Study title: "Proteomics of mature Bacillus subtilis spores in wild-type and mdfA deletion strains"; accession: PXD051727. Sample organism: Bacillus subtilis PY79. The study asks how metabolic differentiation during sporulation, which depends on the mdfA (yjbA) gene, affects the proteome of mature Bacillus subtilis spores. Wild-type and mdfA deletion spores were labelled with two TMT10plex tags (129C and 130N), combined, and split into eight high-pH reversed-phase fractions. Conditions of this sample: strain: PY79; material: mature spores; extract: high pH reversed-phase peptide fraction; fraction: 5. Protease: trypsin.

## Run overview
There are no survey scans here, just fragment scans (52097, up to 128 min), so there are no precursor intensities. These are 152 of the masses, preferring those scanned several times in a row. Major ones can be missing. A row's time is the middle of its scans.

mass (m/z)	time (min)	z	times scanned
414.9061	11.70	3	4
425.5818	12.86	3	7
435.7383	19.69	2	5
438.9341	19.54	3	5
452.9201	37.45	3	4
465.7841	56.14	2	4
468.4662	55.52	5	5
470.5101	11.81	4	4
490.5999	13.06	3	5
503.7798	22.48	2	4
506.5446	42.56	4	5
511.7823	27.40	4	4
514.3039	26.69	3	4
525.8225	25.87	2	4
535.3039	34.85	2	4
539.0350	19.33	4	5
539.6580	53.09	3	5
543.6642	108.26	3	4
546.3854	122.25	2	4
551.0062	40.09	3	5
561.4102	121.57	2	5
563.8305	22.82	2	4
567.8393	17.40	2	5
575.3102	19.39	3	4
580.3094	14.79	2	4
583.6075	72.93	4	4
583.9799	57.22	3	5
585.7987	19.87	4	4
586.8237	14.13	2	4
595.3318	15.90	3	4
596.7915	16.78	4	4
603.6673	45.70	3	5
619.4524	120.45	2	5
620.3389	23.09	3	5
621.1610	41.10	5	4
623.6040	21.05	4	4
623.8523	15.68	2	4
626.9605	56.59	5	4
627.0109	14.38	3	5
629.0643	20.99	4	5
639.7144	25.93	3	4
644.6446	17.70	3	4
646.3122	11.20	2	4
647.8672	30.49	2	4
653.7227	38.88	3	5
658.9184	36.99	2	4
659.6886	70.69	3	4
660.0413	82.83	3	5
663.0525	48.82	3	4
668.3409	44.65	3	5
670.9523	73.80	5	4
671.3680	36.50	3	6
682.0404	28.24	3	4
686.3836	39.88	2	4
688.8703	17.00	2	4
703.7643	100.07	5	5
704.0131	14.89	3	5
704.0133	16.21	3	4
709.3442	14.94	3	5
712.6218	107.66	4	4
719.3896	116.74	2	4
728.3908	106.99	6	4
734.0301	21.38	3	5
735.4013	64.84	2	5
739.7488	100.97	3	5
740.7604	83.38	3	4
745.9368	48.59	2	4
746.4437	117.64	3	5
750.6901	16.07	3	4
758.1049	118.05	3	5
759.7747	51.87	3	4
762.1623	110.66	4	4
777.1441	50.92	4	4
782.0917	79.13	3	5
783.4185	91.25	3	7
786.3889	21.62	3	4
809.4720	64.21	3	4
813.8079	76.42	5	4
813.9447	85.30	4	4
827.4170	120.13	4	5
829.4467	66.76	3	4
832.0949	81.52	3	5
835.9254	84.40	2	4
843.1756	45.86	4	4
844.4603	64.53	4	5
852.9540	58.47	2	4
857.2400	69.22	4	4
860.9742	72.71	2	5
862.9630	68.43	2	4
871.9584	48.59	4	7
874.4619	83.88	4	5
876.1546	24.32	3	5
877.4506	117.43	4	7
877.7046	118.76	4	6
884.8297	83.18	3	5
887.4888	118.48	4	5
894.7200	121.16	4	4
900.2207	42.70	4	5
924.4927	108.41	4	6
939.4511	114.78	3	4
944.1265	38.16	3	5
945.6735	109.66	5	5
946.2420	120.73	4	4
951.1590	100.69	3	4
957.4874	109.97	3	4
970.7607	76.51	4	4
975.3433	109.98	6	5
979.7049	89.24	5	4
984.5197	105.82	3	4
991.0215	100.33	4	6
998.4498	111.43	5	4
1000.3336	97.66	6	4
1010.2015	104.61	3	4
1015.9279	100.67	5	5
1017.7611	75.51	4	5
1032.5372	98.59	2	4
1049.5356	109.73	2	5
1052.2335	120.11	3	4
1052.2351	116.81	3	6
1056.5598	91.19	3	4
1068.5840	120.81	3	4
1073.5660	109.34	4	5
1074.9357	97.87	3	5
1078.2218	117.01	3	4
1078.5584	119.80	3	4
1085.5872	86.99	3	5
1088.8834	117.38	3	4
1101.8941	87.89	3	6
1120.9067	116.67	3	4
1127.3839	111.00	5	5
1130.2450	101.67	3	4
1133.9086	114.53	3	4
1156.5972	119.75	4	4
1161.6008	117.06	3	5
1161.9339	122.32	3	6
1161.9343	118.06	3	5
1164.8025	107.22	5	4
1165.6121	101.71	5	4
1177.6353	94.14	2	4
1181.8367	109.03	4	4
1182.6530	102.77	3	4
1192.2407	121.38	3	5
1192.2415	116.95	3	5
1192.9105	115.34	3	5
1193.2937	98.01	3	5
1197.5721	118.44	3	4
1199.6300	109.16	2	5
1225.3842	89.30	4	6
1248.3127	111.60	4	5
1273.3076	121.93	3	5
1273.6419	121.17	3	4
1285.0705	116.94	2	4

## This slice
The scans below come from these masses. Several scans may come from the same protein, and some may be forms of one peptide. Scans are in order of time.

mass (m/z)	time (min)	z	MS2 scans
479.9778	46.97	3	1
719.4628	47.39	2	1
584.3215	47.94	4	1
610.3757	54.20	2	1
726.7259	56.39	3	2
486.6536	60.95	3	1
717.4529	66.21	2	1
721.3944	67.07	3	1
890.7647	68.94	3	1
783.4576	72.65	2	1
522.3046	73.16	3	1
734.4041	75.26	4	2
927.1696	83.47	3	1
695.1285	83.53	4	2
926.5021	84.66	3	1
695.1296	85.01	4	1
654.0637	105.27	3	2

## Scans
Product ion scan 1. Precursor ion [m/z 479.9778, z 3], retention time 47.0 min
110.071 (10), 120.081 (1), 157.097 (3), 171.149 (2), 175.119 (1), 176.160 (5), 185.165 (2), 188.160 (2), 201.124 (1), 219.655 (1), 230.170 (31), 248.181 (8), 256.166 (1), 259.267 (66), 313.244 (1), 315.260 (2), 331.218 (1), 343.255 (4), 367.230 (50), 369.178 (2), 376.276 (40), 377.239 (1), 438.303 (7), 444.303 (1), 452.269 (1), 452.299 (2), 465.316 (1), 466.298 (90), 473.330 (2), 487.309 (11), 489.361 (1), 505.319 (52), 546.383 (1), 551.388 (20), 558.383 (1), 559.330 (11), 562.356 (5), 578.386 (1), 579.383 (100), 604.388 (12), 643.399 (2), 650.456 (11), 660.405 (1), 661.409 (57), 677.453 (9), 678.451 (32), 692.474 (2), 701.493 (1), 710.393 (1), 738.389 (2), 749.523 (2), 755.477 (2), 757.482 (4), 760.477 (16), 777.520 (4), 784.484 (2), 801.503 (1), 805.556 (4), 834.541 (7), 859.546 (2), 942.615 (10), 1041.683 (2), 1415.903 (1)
Candidate: (tmt)-HVLVVGVEK(tmt)
Match confidence: almost certain, 99%
Annotated peaks:
579.383	b3
466.298	b2
661.409	y4
505.319	y2
367.230	b1
376.276	y1
678.451	b4
230.170	intact tag
551.388	a3
760.477	y5
604.388	y3
487.309	y2-H2O
650.456	a4
110.071	immonium H
438.303	a2
834.541	b6
777.520	b5
157.097	int(VG)
859.546	y6
643.399	y4-H2O
749.523	a5
256.166	int(VVG)

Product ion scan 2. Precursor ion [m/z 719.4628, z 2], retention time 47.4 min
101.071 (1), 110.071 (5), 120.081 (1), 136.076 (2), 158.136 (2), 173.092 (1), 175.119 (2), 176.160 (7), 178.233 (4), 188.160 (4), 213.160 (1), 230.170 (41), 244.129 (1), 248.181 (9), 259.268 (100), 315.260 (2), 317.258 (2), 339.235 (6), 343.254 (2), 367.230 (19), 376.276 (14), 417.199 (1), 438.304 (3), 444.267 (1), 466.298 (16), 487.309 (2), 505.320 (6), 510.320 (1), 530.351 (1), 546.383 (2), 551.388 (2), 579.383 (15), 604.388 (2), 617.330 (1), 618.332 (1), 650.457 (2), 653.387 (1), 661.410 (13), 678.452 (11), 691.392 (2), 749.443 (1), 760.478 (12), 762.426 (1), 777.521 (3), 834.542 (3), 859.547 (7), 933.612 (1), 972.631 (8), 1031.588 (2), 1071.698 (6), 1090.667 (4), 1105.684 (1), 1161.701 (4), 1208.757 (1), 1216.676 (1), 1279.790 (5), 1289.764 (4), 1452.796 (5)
The same neutral mass as scan 1, in a different charge state and at about the same time. Shared peaks include that scan's b5, b6, y1, y2, y3, y4, y5 and y6.
Candidate: (tmt)-HVLVVGVEK(tmt)
Match confidence: almost certain, 99%
Annotated peaks:
230.170	intact tag
367.230	b1
466.298	b2
579.383	b3
376.276	y1
661.410	y4
760.478	y5
678.452	b4
972.631	y7
859.547	y6
339.235	a1
505.320	y2
1071.698	y8
110.071	immonium H
438.304	a2
777.521	b5
834.542	b6
604.388	y3
487.309	y2-H2O
650.457	a4
551.388	a3
933.612	b7
213.160	int(VL)

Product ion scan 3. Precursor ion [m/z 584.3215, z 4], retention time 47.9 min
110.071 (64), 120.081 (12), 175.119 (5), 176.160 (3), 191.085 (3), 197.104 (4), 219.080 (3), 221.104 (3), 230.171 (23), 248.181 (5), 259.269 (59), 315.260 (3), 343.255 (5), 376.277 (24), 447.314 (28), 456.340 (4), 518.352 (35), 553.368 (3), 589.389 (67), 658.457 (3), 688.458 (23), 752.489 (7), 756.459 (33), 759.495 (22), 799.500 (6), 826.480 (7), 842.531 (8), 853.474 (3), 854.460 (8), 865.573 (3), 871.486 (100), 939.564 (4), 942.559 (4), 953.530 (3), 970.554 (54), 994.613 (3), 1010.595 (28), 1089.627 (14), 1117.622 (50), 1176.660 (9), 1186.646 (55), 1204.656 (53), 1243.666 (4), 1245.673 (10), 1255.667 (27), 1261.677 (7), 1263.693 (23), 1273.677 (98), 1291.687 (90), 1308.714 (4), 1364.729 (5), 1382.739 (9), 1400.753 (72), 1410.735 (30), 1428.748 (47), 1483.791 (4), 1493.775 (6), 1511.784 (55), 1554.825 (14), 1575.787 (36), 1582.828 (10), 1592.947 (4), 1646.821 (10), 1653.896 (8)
Candidate: (tmt)-RIAADDVFSSHM(ox)AVAAAK(tmt)
Match confidence: almost certain, 99%
Annotated peaks:
871.486	b6
1273.677	b10-H2O
1291.687	b10
1400.753	a11
589.389	y4
110.071	immonium H
1511.784	b12-CH4SO
1186.646	b9-H2O
970.554	b7
1204.656	b9
1117.622	b8
1428.748	b11
1575.787	b12
518.352	y3
756.459	b5
1410.735	b11-H2O
447.314	y2
376.277	y1
1263.693	a10
688.458	y5
230.171	intact tag
759.495	y6
1089.627	a8
120.081	immonium F
1646.821	b13
1582.828	b13-CH4SO
1176.660	a9
842.531	y7-CH4SO
854.460	b6-NH3
1364.729	y11
942.559	a7
553.368	b3-NH3
191.085	int(M(ox)A-CO)
219.080	int(M(ox)A)
853.474	b6-H2O
953.530	b7-NH3
Another precursor seems to contribute: (tmt)-LIQPAIER [z=2] - y1 175.119, b2 456.340, b5 752.489, y7 826.480, b6 865.573, b7 994.613

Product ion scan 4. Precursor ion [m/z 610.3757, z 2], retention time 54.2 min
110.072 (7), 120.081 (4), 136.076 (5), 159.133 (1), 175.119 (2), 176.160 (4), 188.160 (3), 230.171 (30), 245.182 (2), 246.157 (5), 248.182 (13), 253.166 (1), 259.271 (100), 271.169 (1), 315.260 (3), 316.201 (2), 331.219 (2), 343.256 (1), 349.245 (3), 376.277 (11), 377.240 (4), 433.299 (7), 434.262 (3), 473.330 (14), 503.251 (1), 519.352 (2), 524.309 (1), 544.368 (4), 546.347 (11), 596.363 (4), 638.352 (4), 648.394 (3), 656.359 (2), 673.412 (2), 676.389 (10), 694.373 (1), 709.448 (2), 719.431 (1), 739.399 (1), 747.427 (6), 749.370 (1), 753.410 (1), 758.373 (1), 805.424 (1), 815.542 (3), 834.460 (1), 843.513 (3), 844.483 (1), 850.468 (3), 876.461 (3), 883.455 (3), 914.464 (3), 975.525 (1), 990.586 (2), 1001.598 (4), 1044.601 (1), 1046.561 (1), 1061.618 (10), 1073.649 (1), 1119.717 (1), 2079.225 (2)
Candidate: (tmt)-FGLEAPK(tmt)
Match confidence: almost certain, 99%
Annotated peaks:
230.171	intact tag
473.330	y2
376.277	y1
676.389	b4
747.427	b5
377.240	b1
544.368	y3
120.081	immonium F
434.262	b2
843.513	y6
349.245	a1
648.394	a4
519.352	a3
673.412	y4
719.431	a5
844.483	b6

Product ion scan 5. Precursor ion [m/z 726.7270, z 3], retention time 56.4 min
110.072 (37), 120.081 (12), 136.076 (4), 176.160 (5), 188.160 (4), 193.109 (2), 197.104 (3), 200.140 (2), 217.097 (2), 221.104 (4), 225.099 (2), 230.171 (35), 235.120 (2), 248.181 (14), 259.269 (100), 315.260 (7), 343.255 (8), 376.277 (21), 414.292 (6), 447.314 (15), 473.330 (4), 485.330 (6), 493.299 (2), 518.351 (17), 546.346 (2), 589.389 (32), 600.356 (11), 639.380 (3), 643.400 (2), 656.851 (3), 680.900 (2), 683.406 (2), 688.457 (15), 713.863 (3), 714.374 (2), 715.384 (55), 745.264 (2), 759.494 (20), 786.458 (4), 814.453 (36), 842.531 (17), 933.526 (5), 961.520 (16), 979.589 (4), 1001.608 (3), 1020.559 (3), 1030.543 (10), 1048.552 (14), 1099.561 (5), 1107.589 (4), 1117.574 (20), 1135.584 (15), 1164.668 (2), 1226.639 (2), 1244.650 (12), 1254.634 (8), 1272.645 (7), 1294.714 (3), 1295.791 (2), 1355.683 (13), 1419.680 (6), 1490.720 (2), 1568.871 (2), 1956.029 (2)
Against scan 3, the neutral mass is about 156.10 Da lighter. Shared peaks include scan 3's y1, y2, y3, y4, y5 and y6. Moved by the same mass: that scan's b5 to 600.356 (b4 here), b6 to 715.384 (b5 here), b7 to 814.453 (b6 here), b8 to 961.520 (b7 here), b9 to 1048.552 (b8 here).
Candidate: (tmt)-IAADDVFSSHM(ox)AVAAAK(tmt)
Match confidence: almost certain, 99%
Annotated peaks:
715.384	b5
110.072	immonium H
814.453	b6
230.171	intact tag
589.389	y4
376.277	y1
759.494	y6
1117.574	b9-H2O
518.351	y3
842.531	y7-CH4SO
961.520	b7
1135.584	b9
447.314	y2
688.457	y5
1048.552	b8
1355.683	b11-CH4SO
120.081	immonium F
1244.650	a10
600.356	b4
1030.543	b8-H2O
343.255	b1
1254.634	b10-H2O
1272.645	b10
315.260	a1
414.292	b2
1419.680	b11
485.330	b3
933.526	a7
1107.589	a9
979.589	y8-CH4SO
786.458	a6
1020.559	a8
197.104	int(SH-CO)
225.099	int(SH)
1490.720	b12

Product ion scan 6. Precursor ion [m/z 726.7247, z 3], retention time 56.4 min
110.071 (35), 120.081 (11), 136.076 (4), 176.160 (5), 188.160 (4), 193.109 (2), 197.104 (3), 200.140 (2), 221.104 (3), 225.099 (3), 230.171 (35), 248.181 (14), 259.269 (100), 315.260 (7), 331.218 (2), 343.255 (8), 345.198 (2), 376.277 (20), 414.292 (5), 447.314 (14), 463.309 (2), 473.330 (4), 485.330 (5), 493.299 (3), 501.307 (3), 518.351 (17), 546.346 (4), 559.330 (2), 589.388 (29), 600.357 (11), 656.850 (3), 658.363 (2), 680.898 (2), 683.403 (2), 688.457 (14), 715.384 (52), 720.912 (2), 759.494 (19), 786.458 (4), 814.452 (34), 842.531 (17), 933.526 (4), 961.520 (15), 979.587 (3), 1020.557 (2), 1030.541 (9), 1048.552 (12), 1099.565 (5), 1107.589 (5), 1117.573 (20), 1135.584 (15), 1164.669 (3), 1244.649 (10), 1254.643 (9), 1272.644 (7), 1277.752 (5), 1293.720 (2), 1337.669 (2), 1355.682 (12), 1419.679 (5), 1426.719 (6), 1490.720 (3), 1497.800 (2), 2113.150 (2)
The same precursor as scan 5 and at about the same time. Recurring here: that scan's b11, b12, y1, y2, y3, y4, y5 and y6.
Candidate: (tmt)-IAADDVFSSHM(ox)AVAAAK(tmt)
Match confidence: almost certain, 99%
Annotated peaks:
715.384	b5
110.071	immonium H
230.171	intact tag
814.452	b6
589.388	y4
1117.573	b9-H2O
376.277	y1
759.494	y6
842.531	y7-CH4SO
518.351	y3
961.520	b7
1135.584	b9
688.457	y5
447.314	y2
1355.682	b11-CH4SO
1048.552	b8
120.081	immonium F
600.357	b4
1244.649	a10
1030.541	b8-H2O
1254.643	b10-H2O
343.255	b1
315.260	a1
1272.644	b10
1426.719	b12-CH4SO
414.292	b2
485.330	b3
1107.589	a9
1419.679	b11
933.526	a7
786.458	a6
197.104	int(SH-CO)
1490.720	b12
979.587	y8-CH4SO
225.099	int(SH)
1020.557	a8

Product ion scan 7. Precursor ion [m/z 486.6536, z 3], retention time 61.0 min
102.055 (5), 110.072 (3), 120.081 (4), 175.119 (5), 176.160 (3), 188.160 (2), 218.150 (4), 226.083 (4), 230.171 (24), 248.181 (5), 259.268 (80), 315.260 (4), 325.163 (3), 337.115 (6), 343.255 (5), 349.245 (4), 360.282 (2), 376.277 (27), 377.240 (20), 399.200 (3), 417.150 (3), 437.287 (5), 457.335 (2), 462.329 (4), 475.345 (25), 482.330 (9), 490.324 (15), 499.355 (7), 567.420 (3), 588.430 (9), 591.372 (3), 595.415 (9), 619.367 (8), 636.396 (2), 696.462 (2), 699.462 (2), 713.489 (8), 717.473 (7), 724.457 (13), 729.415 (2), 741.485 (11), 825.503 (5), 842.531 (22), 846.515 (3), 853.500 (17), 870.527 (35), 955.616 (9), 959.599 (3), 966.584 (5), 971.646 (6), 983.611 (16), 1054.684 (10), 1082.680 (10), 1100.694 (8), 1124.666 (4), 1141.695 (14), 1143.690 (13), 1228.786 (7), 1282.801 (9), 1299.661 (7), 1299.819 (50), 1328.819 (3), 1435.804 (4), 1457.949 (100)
Candidate: (tmt)-LRLEEIVK(tmt)
Match confidence: almost certain, 99%
Annotated peaks:
1457.949	prec
870.527	b5
376.277	y1
475.345	y2
230.171	intact tag
842.531	a5
853.500	b5-NH3
983.611	b6
724.457	b4-NH3
741.485	b4
1054.684	a7
1082.680	b7
595.415	b3-NH3
955.616	a6
588.430	y3
482.330	b2-NH3
713.489	a4
499.355	b2
717.473	y4
343.255	b1
102.055	immonium E
966.584	b6-NH3
315.260	a1
959.599	y6
846.515	y5
699.462	y4-H2O
457.335	y2-H2O

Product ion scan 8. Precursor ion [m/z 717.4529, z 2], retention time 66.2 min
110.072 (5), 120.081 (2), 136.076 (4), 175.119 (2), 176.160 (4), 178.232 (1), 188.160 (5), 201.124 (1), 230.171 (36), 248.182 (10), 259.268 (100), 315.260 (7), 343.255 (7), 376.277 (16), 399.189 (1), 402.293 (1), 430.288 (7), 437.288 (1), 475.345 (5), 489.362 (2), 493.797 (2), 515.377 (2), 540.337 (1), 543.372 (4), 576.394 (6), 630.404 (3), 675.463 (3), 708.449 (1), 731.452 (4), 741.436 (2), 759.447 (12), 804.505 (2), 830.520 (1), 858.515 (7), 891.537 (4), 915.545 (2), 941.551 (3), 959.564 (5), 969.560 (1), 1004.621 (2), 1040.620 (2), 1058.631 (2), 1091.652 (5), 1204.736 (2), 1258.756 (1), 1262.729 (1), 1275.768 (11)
Candidate: (tmt)-LSLSEVTVK(tmt)
Match confidence: almost certain, 99%
Annotated peaks:
230.171	intact tag
376.277	y1
759.447	b5
430.288	b2
343.255	b1
315.260	a1
858.515	b6
576.394	y3
959.564	b7
475.345	y2
1091.652	y8
891.537	y6
543.372	b3
731.452	a5
941.551	b7-H2O
630.404	b4
675.463	y4
804.505	y5
515.377	a3
1058.631	b8
1004.621	y7
1040.620	b8-H2O
741.436	b5-H2O
402.293	a2
708.449	prec-H2O^2
830.520	a6

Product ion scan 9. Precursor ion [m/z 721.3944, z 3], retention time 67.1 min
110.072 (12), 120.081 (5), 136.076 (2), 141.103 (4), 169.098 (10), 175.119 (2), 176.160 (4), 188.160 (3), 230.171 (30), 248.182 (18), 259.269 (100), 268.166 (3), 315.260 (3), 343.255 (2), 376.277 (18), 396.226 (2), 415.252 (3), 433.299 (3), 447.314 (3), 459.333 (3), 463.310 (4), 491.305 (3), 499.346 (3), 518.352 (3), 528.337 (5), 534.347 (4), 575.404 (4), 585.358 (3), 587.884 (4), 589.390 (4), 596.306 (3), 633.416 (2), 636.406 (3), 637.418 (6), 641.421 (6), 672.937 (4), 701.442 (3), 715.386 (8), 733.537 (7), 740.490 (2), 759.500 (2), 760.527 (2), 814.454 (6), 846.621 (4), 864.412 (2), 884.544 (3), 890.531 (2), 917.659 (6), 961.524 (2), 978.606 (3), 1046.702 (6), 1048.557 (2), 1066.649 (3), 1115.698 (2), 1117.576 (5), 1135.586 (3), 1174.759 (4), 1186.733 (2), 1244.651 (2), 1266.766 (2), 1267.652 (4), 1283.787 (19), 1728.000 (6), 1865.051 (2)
Compared with scan 6, the neutral mass is about 15.99 Da lighter. Recurring here: that scan's b7, b8, b9, y1, y2, y3, y4 and y6.
Candidate: (tmt)-IAADDVFSSHMAVAAAK(tmt)
Match confidence: almost certain, 99%
Annotated peaks:
230.171	intact tag
376.277	y1
110.072	immonium H
715.386	b5
814.454	b6
1117.576	b9-H2O
120.081	immonium F
589.390	y4
315.260	a1
447.314	y2
1135.586	b9
518.352	y3
961.524	b7
890.531	y7
759.500	y6
343.255	b1
1048.557	b8

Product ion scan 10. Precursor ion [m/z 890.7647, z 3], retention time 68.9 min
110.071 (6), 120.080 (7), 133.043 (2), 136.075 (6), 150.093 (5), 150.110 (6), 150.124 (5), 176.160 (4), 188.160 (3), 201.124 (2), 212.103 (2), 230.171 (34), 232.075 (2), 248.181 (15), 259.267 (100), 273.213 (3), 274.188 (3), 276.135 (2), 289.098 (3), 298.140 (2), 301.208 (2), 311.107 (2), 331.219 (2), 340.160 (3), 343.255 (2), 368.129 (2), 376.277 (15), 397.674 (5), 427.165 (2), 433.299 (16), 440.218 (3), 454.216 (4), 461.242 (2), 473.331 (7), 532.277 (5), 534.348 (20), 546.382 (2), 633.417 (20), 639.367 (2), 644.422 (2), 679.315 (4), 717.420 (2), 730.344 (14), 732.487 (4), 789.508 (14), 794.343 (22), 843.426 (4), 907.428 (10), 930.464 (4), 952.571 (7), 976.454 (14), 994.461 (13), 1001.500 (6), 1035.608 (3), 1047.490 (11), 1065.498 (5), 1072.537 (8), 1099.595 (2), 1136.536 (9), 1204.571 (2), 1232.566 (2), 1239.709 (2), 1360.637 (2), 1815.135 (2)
Candidate: (tmt)-AC(cam)AM(ox)DISAAC(cam)AGFM(ox)YGVVTGK(tmt)
Match confidence: almost certain, 99%
Annotated peaks:
230.171	intact tag
794.343	b5
534.348	y3
633.417	y4
433.299	y2
376.277	y1
789.508	y6
730.344	b5-CH4SO
976.454	b7-H2O
994.461	b7
1047.490	b8-H2O
907.428	b6
1136.536	b9
1072.537	b9-CH4SO
952.571	y7
120.080	immonium F
136.075	immonium Y
1001.500	b8-CH4SO
1065.498	b8
532.277	b3
843.426	b6-CH4SO
679.315	b4
930.464	y16-NH3^2
732.487	y5
289.098	int(C(cam)AG)
273.213	a1
1035.608	y8-CH4SO
301.208	b1
1232.566	b10-CH4SO
232.075	int(C(cam)A)
461.242	b2
133.043	immonium C(cam)
368.129	int(M(ox)YG)
311.107	int(M(ox)Y)
276.135	int(AGF)
201.124	int(IS)
1239.709	y10-CH4SO

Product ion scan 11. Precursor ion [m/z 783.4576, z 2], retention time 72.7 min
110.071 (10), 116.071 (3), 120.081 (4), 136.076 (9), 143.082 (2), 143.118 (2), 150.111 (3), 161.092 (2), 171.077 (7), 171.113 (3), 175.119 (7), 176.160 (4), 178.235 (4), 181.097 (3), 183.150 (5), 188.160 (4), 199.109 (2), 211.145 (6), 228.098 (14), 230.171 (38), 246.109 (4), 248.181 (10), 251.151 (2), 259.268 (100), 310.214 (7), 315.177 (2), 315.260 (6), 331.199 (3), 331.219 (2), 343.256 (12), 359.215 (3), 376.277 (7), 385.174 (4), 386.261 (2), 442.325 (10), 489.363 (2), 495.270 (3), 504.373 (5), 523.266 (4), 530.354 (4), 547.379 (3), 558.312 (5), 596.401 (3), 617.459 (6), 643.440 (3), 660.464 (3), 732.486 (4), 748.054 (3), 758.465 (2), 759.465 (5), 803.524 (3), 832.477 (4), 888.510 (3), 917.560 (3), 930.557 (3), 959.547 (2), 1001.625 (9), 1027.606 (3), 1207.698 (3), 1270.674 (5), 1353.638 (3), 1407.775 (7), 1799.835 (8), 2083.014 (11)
Candidate: unidentified

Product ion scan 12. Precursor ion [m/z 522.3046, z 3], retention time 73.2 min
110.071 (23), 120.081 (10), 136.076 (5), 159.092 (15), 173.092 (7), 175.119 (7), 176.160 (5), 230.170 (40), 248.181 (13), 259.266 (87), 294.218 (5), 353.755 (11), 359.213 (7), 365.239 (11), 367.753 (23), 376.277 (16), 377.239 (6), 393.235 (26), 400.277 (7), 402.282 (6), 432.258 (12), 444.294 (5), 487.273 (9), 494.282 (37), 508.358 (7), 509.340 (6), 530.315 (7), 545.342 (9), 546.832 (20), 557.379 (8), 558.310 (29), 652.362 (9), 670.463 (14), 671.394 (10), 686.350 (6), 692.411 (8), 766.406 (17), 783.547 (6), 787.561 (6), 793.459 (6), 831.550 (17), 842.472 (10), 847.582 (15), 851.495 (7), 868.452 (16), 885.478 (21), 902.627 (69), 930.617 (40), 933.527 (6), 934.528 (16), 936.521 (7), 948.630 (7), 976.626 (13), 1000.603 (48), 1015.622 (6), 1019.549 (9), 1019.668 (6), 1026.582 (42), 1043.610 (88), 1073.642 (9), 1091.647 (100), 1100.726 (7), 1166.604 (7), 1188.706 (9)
Candidate: (tmt)-EAGAITTFIGTVR
Match confidence: highly likely, 90%
Annotated peaks:
230.170	intact tag
558.310	b4
432.258	y4
671.394	b5
120.081	immonium F
545.342	y5
487.273	b3
692.411	y6
175.119	y1
530.315	a4
359.213	b1
793.459	y7

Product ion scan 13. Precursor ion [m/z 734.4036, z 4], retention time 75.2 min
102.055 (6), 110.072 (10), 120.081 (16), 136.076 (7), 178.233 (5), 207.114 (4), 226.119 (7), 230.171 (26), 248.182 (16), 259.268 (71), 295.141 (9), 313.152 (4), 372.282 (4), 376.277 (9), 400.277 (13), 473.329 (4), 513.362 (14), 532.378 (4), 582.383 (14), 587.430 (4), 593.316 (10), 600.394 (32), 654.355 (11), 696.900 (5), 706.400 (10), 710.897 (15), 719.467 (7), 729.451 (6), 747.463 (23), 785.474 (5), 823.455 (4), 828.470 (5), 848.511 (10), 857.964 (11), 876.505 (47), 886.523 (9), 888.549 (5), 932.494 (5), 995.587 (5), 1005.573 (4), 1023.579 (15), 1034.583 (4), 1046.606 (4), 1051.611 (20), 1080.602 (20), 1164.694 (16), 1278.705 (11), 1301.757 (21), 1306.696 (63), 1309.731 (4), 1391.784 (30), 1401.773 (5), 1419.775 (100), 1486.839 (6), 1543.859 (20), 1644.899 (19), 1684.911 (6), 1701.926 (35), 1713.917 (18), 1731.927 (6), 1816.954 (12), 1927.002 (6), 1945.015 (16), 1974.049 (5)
Candidate: (tmt)-GILSFELGADGTGGQHLYLNEK(tmt)R at M+1
Match confidence: almost certain, 99%
Annotated peaks:
876.505	b6
1701.926	y13
600.394	b4
230.171	intact tag
747.463	b5
1301.757	y8
1051.611	y6
1543.859	y11
1644.899	y12
1164.694	y7
1945.015	y16
120.081	immonium F
513.362	b3
582.383	b4-H2O
400.277	b2
1816.954	y14
110.072	immonium H
848.511	a6
706.400	y9-H2O^2
719.467	a5
136.076	immonium Y
729.451	b5-H2O
1486.839	y10
1684.911	y13-NH3
102.055	immonium E
1927.002	y16-H2O
888.549	y5
1034.583	y6-NH3
372.282	a2
1046.606	b8
532.378	y2

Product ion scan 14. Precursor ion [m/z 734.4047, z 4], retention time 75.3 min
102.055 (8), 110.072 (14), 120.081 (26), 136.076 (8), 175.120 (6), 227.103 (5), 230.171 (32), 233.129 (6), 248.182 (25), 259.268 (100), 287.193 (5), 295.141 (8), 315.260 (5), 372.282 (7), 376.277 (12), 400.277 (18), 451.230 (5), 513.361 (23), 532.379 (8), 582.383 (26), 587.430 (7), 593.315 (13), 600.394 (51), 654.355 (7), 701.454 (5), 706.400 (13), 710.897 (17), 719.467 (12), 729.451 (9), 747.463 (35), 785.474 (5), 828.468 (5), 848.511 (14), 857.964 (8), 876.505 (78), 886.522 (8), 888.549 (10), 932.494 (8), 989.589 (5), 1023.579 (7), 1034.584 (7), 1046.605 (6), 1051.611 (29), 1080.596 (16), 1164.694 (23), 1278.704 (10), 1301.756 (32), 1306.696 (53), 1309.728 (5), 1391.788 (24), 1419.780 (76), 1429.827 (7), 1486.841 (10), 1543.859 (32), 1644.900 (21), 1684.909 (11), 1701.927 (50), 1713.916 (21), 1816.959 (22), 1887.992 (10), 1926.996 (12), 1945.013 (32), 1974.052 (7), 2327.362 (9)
Candidate: (tmt)-GILSFELGADGTGGQHLYLNEK(tmt)R at M+1
Match confidence: almost certain, 99%
Annotated peaks:
876.505	b6
600.394	b4
1701.927	y13
747.463	b5
1543.859	y11
230.171	intact tag
1301.756	y8
1945.013	y16
1051.611	y6
582.383	b4-H2O
120.081	immonium F
1164.694	y7
513.361	b3
1816.959	y14
1644.900	y12
400.277	b2
848.511	a6
110.072	immonium H
706.400	y9-H2O^2
719.467	a5
1926.996	y16-H2O
1684.909	y13-NH3
1486.841	y10
888.549	y5
1887.992	y15
729.451	b5-H2O
532.379	y2
136.076	immonium Y
102.055	immonium E
1429.827	y9
372.282	a2
1034.584	y6-NH3
175.120	y1
1046.605	b8
287.193	b1
989.589	b7

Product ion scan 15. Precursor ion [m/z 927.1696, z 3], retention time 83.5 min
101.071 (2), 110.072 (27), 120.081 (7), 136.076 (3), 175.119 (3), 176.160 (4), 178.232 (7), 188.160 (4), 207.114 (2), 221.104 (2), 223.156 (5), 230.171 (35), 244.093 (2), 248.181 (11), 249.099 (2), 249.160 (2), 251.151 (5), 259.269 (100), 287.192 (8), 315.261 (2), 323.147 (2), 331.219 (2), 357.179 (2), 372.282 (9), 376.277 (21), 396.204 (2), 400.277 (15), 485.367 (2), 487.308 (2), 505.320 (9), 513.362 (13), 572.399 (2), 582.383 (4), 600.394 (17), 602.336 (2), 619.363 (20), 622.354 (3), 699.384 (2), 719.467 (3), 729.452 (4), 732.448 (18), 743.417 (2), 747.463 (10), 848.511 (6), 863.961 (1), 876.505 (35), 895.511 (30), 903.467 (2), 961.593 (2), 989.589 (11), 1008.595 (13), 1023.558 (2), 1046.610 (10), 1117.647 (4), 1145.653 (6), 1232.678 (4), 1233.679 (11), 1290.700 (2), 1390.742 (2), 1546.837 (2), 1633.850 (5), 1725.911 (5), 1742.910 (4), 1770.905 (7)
Candidate: (tmt)-GILSFELGADGTGGQHLYLNEK(tmt) at M+2
Match confidence: highly likely, 95%
Annotated peaks:
230.171	intact tag
876.505	b6
895.511	y5
110.072	immonium H
376.277	y1
619.363	y3
732.448	y4
600.394	b4
400.277	b2
1008.595	y6
513.362	b3
989.589	b7
1233.679	b10 isotope
1046.610	b8
747.463	b5
372.282	a2
505.320	y2
287.192	b1
1770.905	y15-H2O
120.081	immonium F
848.511	a6
1145.653	y7
251.151	int(HL)
223.156	int(HL-CO)
1232.678	b10
582.383	b4-H2O
1117.647	b9
729.452	b5-H2O
719.467	a5
136.076	immonium Y
485.367	a3
961.593	a7
602.336	y3-NH3
357.179	int(LNE)
487.308	y2-H2O
101.071	immonium Q
244.093	int(NE)
323.147	int(GQH)
1390.742	b12
572.399	a4

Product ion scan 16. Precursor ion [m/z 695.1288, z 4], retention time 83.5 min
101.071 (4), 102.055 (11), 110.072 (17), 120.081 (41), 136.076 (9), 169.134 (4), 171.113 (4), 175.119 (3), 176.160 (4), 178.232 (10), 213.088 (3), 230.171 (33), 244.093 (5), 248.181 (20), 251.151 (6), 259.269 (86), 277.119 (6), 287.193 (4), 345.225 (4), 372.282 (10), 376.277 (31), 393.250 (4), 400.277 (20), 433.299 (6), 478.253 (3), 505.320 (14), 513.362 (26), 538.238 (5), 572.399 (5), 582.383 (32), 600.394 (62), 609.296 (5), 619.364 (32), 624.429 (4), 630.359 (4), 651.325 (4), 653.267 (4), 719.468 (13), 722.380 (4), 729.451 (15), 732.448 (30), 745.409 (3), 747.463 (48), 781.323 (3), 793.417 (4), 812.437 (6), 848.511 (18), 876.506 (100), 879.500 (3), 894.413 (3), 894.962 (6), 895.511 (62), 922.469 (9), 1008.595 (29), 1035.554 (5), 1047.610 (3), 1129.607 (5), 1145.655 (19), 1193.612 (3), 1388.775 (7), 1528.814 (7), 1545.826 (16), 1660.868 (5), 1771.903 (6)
Candidate: (tmt)-GILSFELGADGTGGQHLYLNEK(tmt)
Match confidence: almost certain, 99%
Annotated peaks:
876.506	b6
600.394	b4
895.511	y5
747.463	b5
120.081	immonium F
230.171	intact tag
582.383	b4-H2O
619.364	y3
376.277	y1
732.448	y4
1008.595	y6
513.362	b3
400.277	b2
1145.655	y7
848.511	a6
110.072	immonium H
1545.826	y12
729.451	b5-H2O
505.320	y2
719.468	a5
102.055	immonium E
372.282	a2
136.076	immonium Y
1528.814	y12-NH3
1771.903	y15-NH3
251.151	int(HL)
277.119	int(FE)
894.962	y15^2
1660.868	y13
572.399	a4
244.093	int(NE)
101.071	immonium Q
287.193	b1
793.417	y20^3
171.113	int(LG)

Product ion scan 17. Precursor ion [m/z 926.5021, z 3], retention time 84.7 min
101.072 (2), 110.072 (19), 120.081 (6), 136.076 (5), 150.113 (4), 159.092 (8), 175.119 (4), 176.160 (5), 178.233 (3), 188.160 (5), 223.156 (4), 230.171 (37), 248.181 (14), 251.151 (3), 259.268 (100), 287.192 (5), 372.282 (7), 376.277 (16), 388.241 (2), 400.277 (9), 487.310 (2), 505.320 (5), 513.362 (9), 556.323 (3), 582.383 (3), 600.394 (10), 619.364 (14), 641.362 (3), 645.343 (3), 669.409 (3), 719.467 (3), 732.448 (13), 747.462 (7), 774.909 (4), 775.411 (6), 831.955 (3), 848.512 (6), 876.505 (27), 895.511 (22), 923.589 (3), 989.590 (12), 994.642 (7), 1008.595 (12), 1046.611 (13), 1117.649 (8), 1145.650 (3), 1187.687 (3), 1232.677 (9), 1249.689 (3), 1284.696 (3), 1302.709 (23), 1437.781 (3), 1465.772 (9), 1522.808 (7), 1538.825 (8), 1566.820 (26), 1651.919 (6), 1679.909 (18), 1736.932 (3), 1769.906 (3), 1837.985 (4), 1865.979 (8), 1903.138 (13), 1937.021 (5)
The same neutral mass as scan 16, in a different charge state. The peaks in common include that scan's b6, y1, y2, y3, y4, y5, y6 and y7.
Candidate: (tmt)-GILSFELGADGTGGQHLYLNEK(tmt)
Match confidence: almost certain, 99%
Annotated peaks:
230.171	intact tag
876.505	b6
895.511	y5
110.072	immonium H
376.277	y1
619.364	y3
1046.611	b8
732.448	y4
1008.595	y6
989.590	b7
600.394	b4
400.277	b2
513.362	b3
1232.677	b10
1865.979	b17-NH3
1117.649	b9
747.462	b5
372.282	a2
848.512	a6
120.081	immonium F
505.320	y2
136.076	immonium Y
287.192	b1
719.467	a5
582.383	b4-H2O
1769.906	b16
1145.650	y7
101.072	immonium Q
487.310	y2-H2O

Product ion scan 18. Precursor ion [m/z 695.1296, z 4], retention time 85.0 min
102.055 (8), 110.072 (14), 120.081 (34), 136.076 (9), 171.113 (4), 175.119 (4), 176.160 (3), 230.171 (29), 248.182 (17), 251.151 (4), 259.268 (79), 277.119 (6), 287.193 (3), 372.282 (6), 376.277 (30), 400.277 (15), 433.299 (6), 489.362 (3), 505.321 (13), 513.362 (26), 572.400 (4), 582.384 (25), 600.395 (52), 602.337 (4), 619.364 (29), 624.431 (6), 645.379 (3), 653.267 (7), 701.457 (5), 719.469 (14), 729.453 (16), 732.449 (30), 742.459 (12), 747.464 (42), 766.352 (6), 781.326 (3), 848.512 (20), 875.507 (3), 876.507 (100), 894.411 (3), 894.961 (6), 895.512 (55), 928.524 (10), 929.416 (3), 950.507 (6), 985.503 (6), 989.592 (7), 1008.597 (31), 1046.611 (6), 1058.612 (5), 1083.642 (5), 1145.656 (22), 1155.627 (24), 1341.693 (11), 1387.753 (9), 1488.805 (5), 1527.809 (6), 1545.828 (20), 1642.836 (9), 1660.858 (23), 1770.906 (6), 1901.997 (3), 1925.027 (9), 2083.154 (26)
The same precursor as scan 16. Shared peaks include that scan's y3, y4, y5, y6, y7, y12, y13 and y15^2.
Candidate: (tmt)-GILSFELGADGTGGQHLYLNEK(tmt)
Match confidence: almost certain, 99%
Annotated peaks:
876.507	b6
895.512	y5
600.395	b4
747.464	b5
120.081	immonium F
1008.597	y6
376.277	y1
732.449	y4
619.364	y3
230.171	intact tag
513.362	b3
582.384	b4-H2O
1660.858	y13
1145.656	y7
1545.828	y12
848.512	a6
729.453	b5-H2O
400.277	b2
110.072	immonium H
719.469	a5
505.321	y2
1642.836	y13-H2O
1387.753	y10
136.076	immonium Y
102.055	immonium E
989.592	b7
1046.611	b8
1527.809	y12-H2O
372.282	a2
1770.906	y15-H2O
277.119	int(FE)
894.961	y15^2
1488.805	y11
251.151	int(HL)
171.113	int(LG)
572.400	a4
602.337	y3-NH3
1901.997	y16
287.193	b1

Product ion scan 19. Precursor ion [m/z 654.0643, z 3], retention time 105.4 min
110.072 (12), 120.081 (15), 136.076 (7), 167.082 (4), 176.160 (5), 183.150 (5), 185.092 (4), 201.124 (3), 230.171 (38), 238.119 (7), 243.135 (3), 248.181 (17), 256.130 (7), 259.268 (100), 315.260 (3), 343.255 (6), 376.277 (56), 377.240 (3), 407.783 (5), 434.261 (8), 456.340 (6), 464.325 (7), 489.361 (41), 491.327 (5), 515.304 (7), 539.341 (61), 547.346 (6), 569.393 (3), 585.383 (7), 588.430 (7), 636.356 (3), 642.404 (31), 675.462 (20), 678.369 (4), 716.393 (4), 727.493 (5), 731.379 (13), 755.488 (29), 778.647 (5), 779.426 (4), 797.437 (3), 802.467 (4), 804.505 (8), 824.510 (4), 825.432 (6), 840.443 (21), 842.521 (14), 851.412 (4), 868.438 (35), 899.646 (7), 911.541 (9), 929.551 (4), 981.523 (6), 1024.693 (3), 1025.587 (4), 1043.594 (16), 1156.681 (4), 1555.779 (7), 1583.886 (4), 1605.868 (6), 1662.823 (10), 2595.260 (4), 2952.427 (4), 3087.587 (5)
Candidate: (tmt)-LLEGISSNLESVLK(tmt)
Match confidence: almost certain, 99%
Annotated peaks:
376.277	y1
489.361	y2
230.171	intact tag
642.404	b4
755.488	b5
675.462	y4
1043.594	b8
842.521	b6
911.541	b7-H2O
804.505	y5
585.383	b3
588.430	y3
343.255	b1
456.340	b2
727.493	a5
929.551	b7
1156.681	b9
824.510	b6-H2O
1025.587	b8-H2O
315.260	a1

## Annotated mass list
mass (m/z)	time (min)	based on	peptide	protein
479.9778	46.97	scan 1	(tmt)-HVLVVGVEK(tmt)	fabHA
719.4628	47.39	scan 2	(tmt)-HVLVVGVEK(tmt)	fabHA
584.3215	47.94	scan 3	(tmt)-RIAADDVFSSHM(ox)AVAAAK(tmt)	fabHA
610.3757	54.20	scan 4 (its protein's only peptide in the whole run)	(tmt)-FGLEAPK(tmt)	yrdA (rests on one peptide)
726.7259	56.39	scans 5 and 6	(tmt)-IAADDVFSSHM(ox)AVAAAK(tmt)	fabHA
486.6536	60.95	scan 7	(tmt)-LRLEEIVK(tmt)	yheB
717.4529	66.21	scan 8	(tmt)-LSLSEVTVK(tmt)	yheB
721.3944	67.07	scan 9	(tmt)-IAADDVFSSHMAVAAAK(tmt)	fabHA
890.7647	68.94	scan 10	(tmt)-AC(cam)AM(ox)DISAAC(cam)AGFM(ox)YGVVTGK(tmt)	fabHA
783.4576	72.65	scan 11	no label	-
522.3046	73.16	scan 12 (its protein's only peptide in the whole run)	(tmt)-EAGAITTFIGTVR	moaE (rests on one peptide)
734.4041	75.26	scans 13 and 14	(tmt)-GILSFELGADGTGGQHLYLNEK(tmt)R at M+1	fabHA
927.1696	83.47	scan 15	(tmt)-GILSFELGADGTGGQHLYLNEK(tmt) at M+2	fabHA
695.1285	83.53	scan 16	(tmt)-GILSFELGADGTGGQHLYLNEK(tmt)	fabHA
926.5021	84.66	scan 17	(tmt)-GILSFELGADGTGGQHLYLNEK(tmt)	fabHA
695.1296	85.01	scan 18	(tmt)-GILSFELGADGTGGQHLYLNEK(tmt)	fabHA
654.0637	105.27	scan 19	(tmt)-LLEGISSNLESVLK(tmt)	yheB

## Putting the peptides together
- Scans 1, 2, 3, 5, 6, 9, 10, 13, 14, 15, 16, 17 and 18: 6 peptides of Beta-ketoacyl-[acyl-carrier-protein] synthase III 1 (fabHA, O34746). These scans cover residues 43-60, 103-123, 133-141 and 174-196 of its 312 residues.
- Scans 7, 8 and 19: 3 peptides of UPF0754 membrane protein YheB (yheB, O07543). These scans cover residues 99-107, 307-320 and 322-329 of its 377 residues.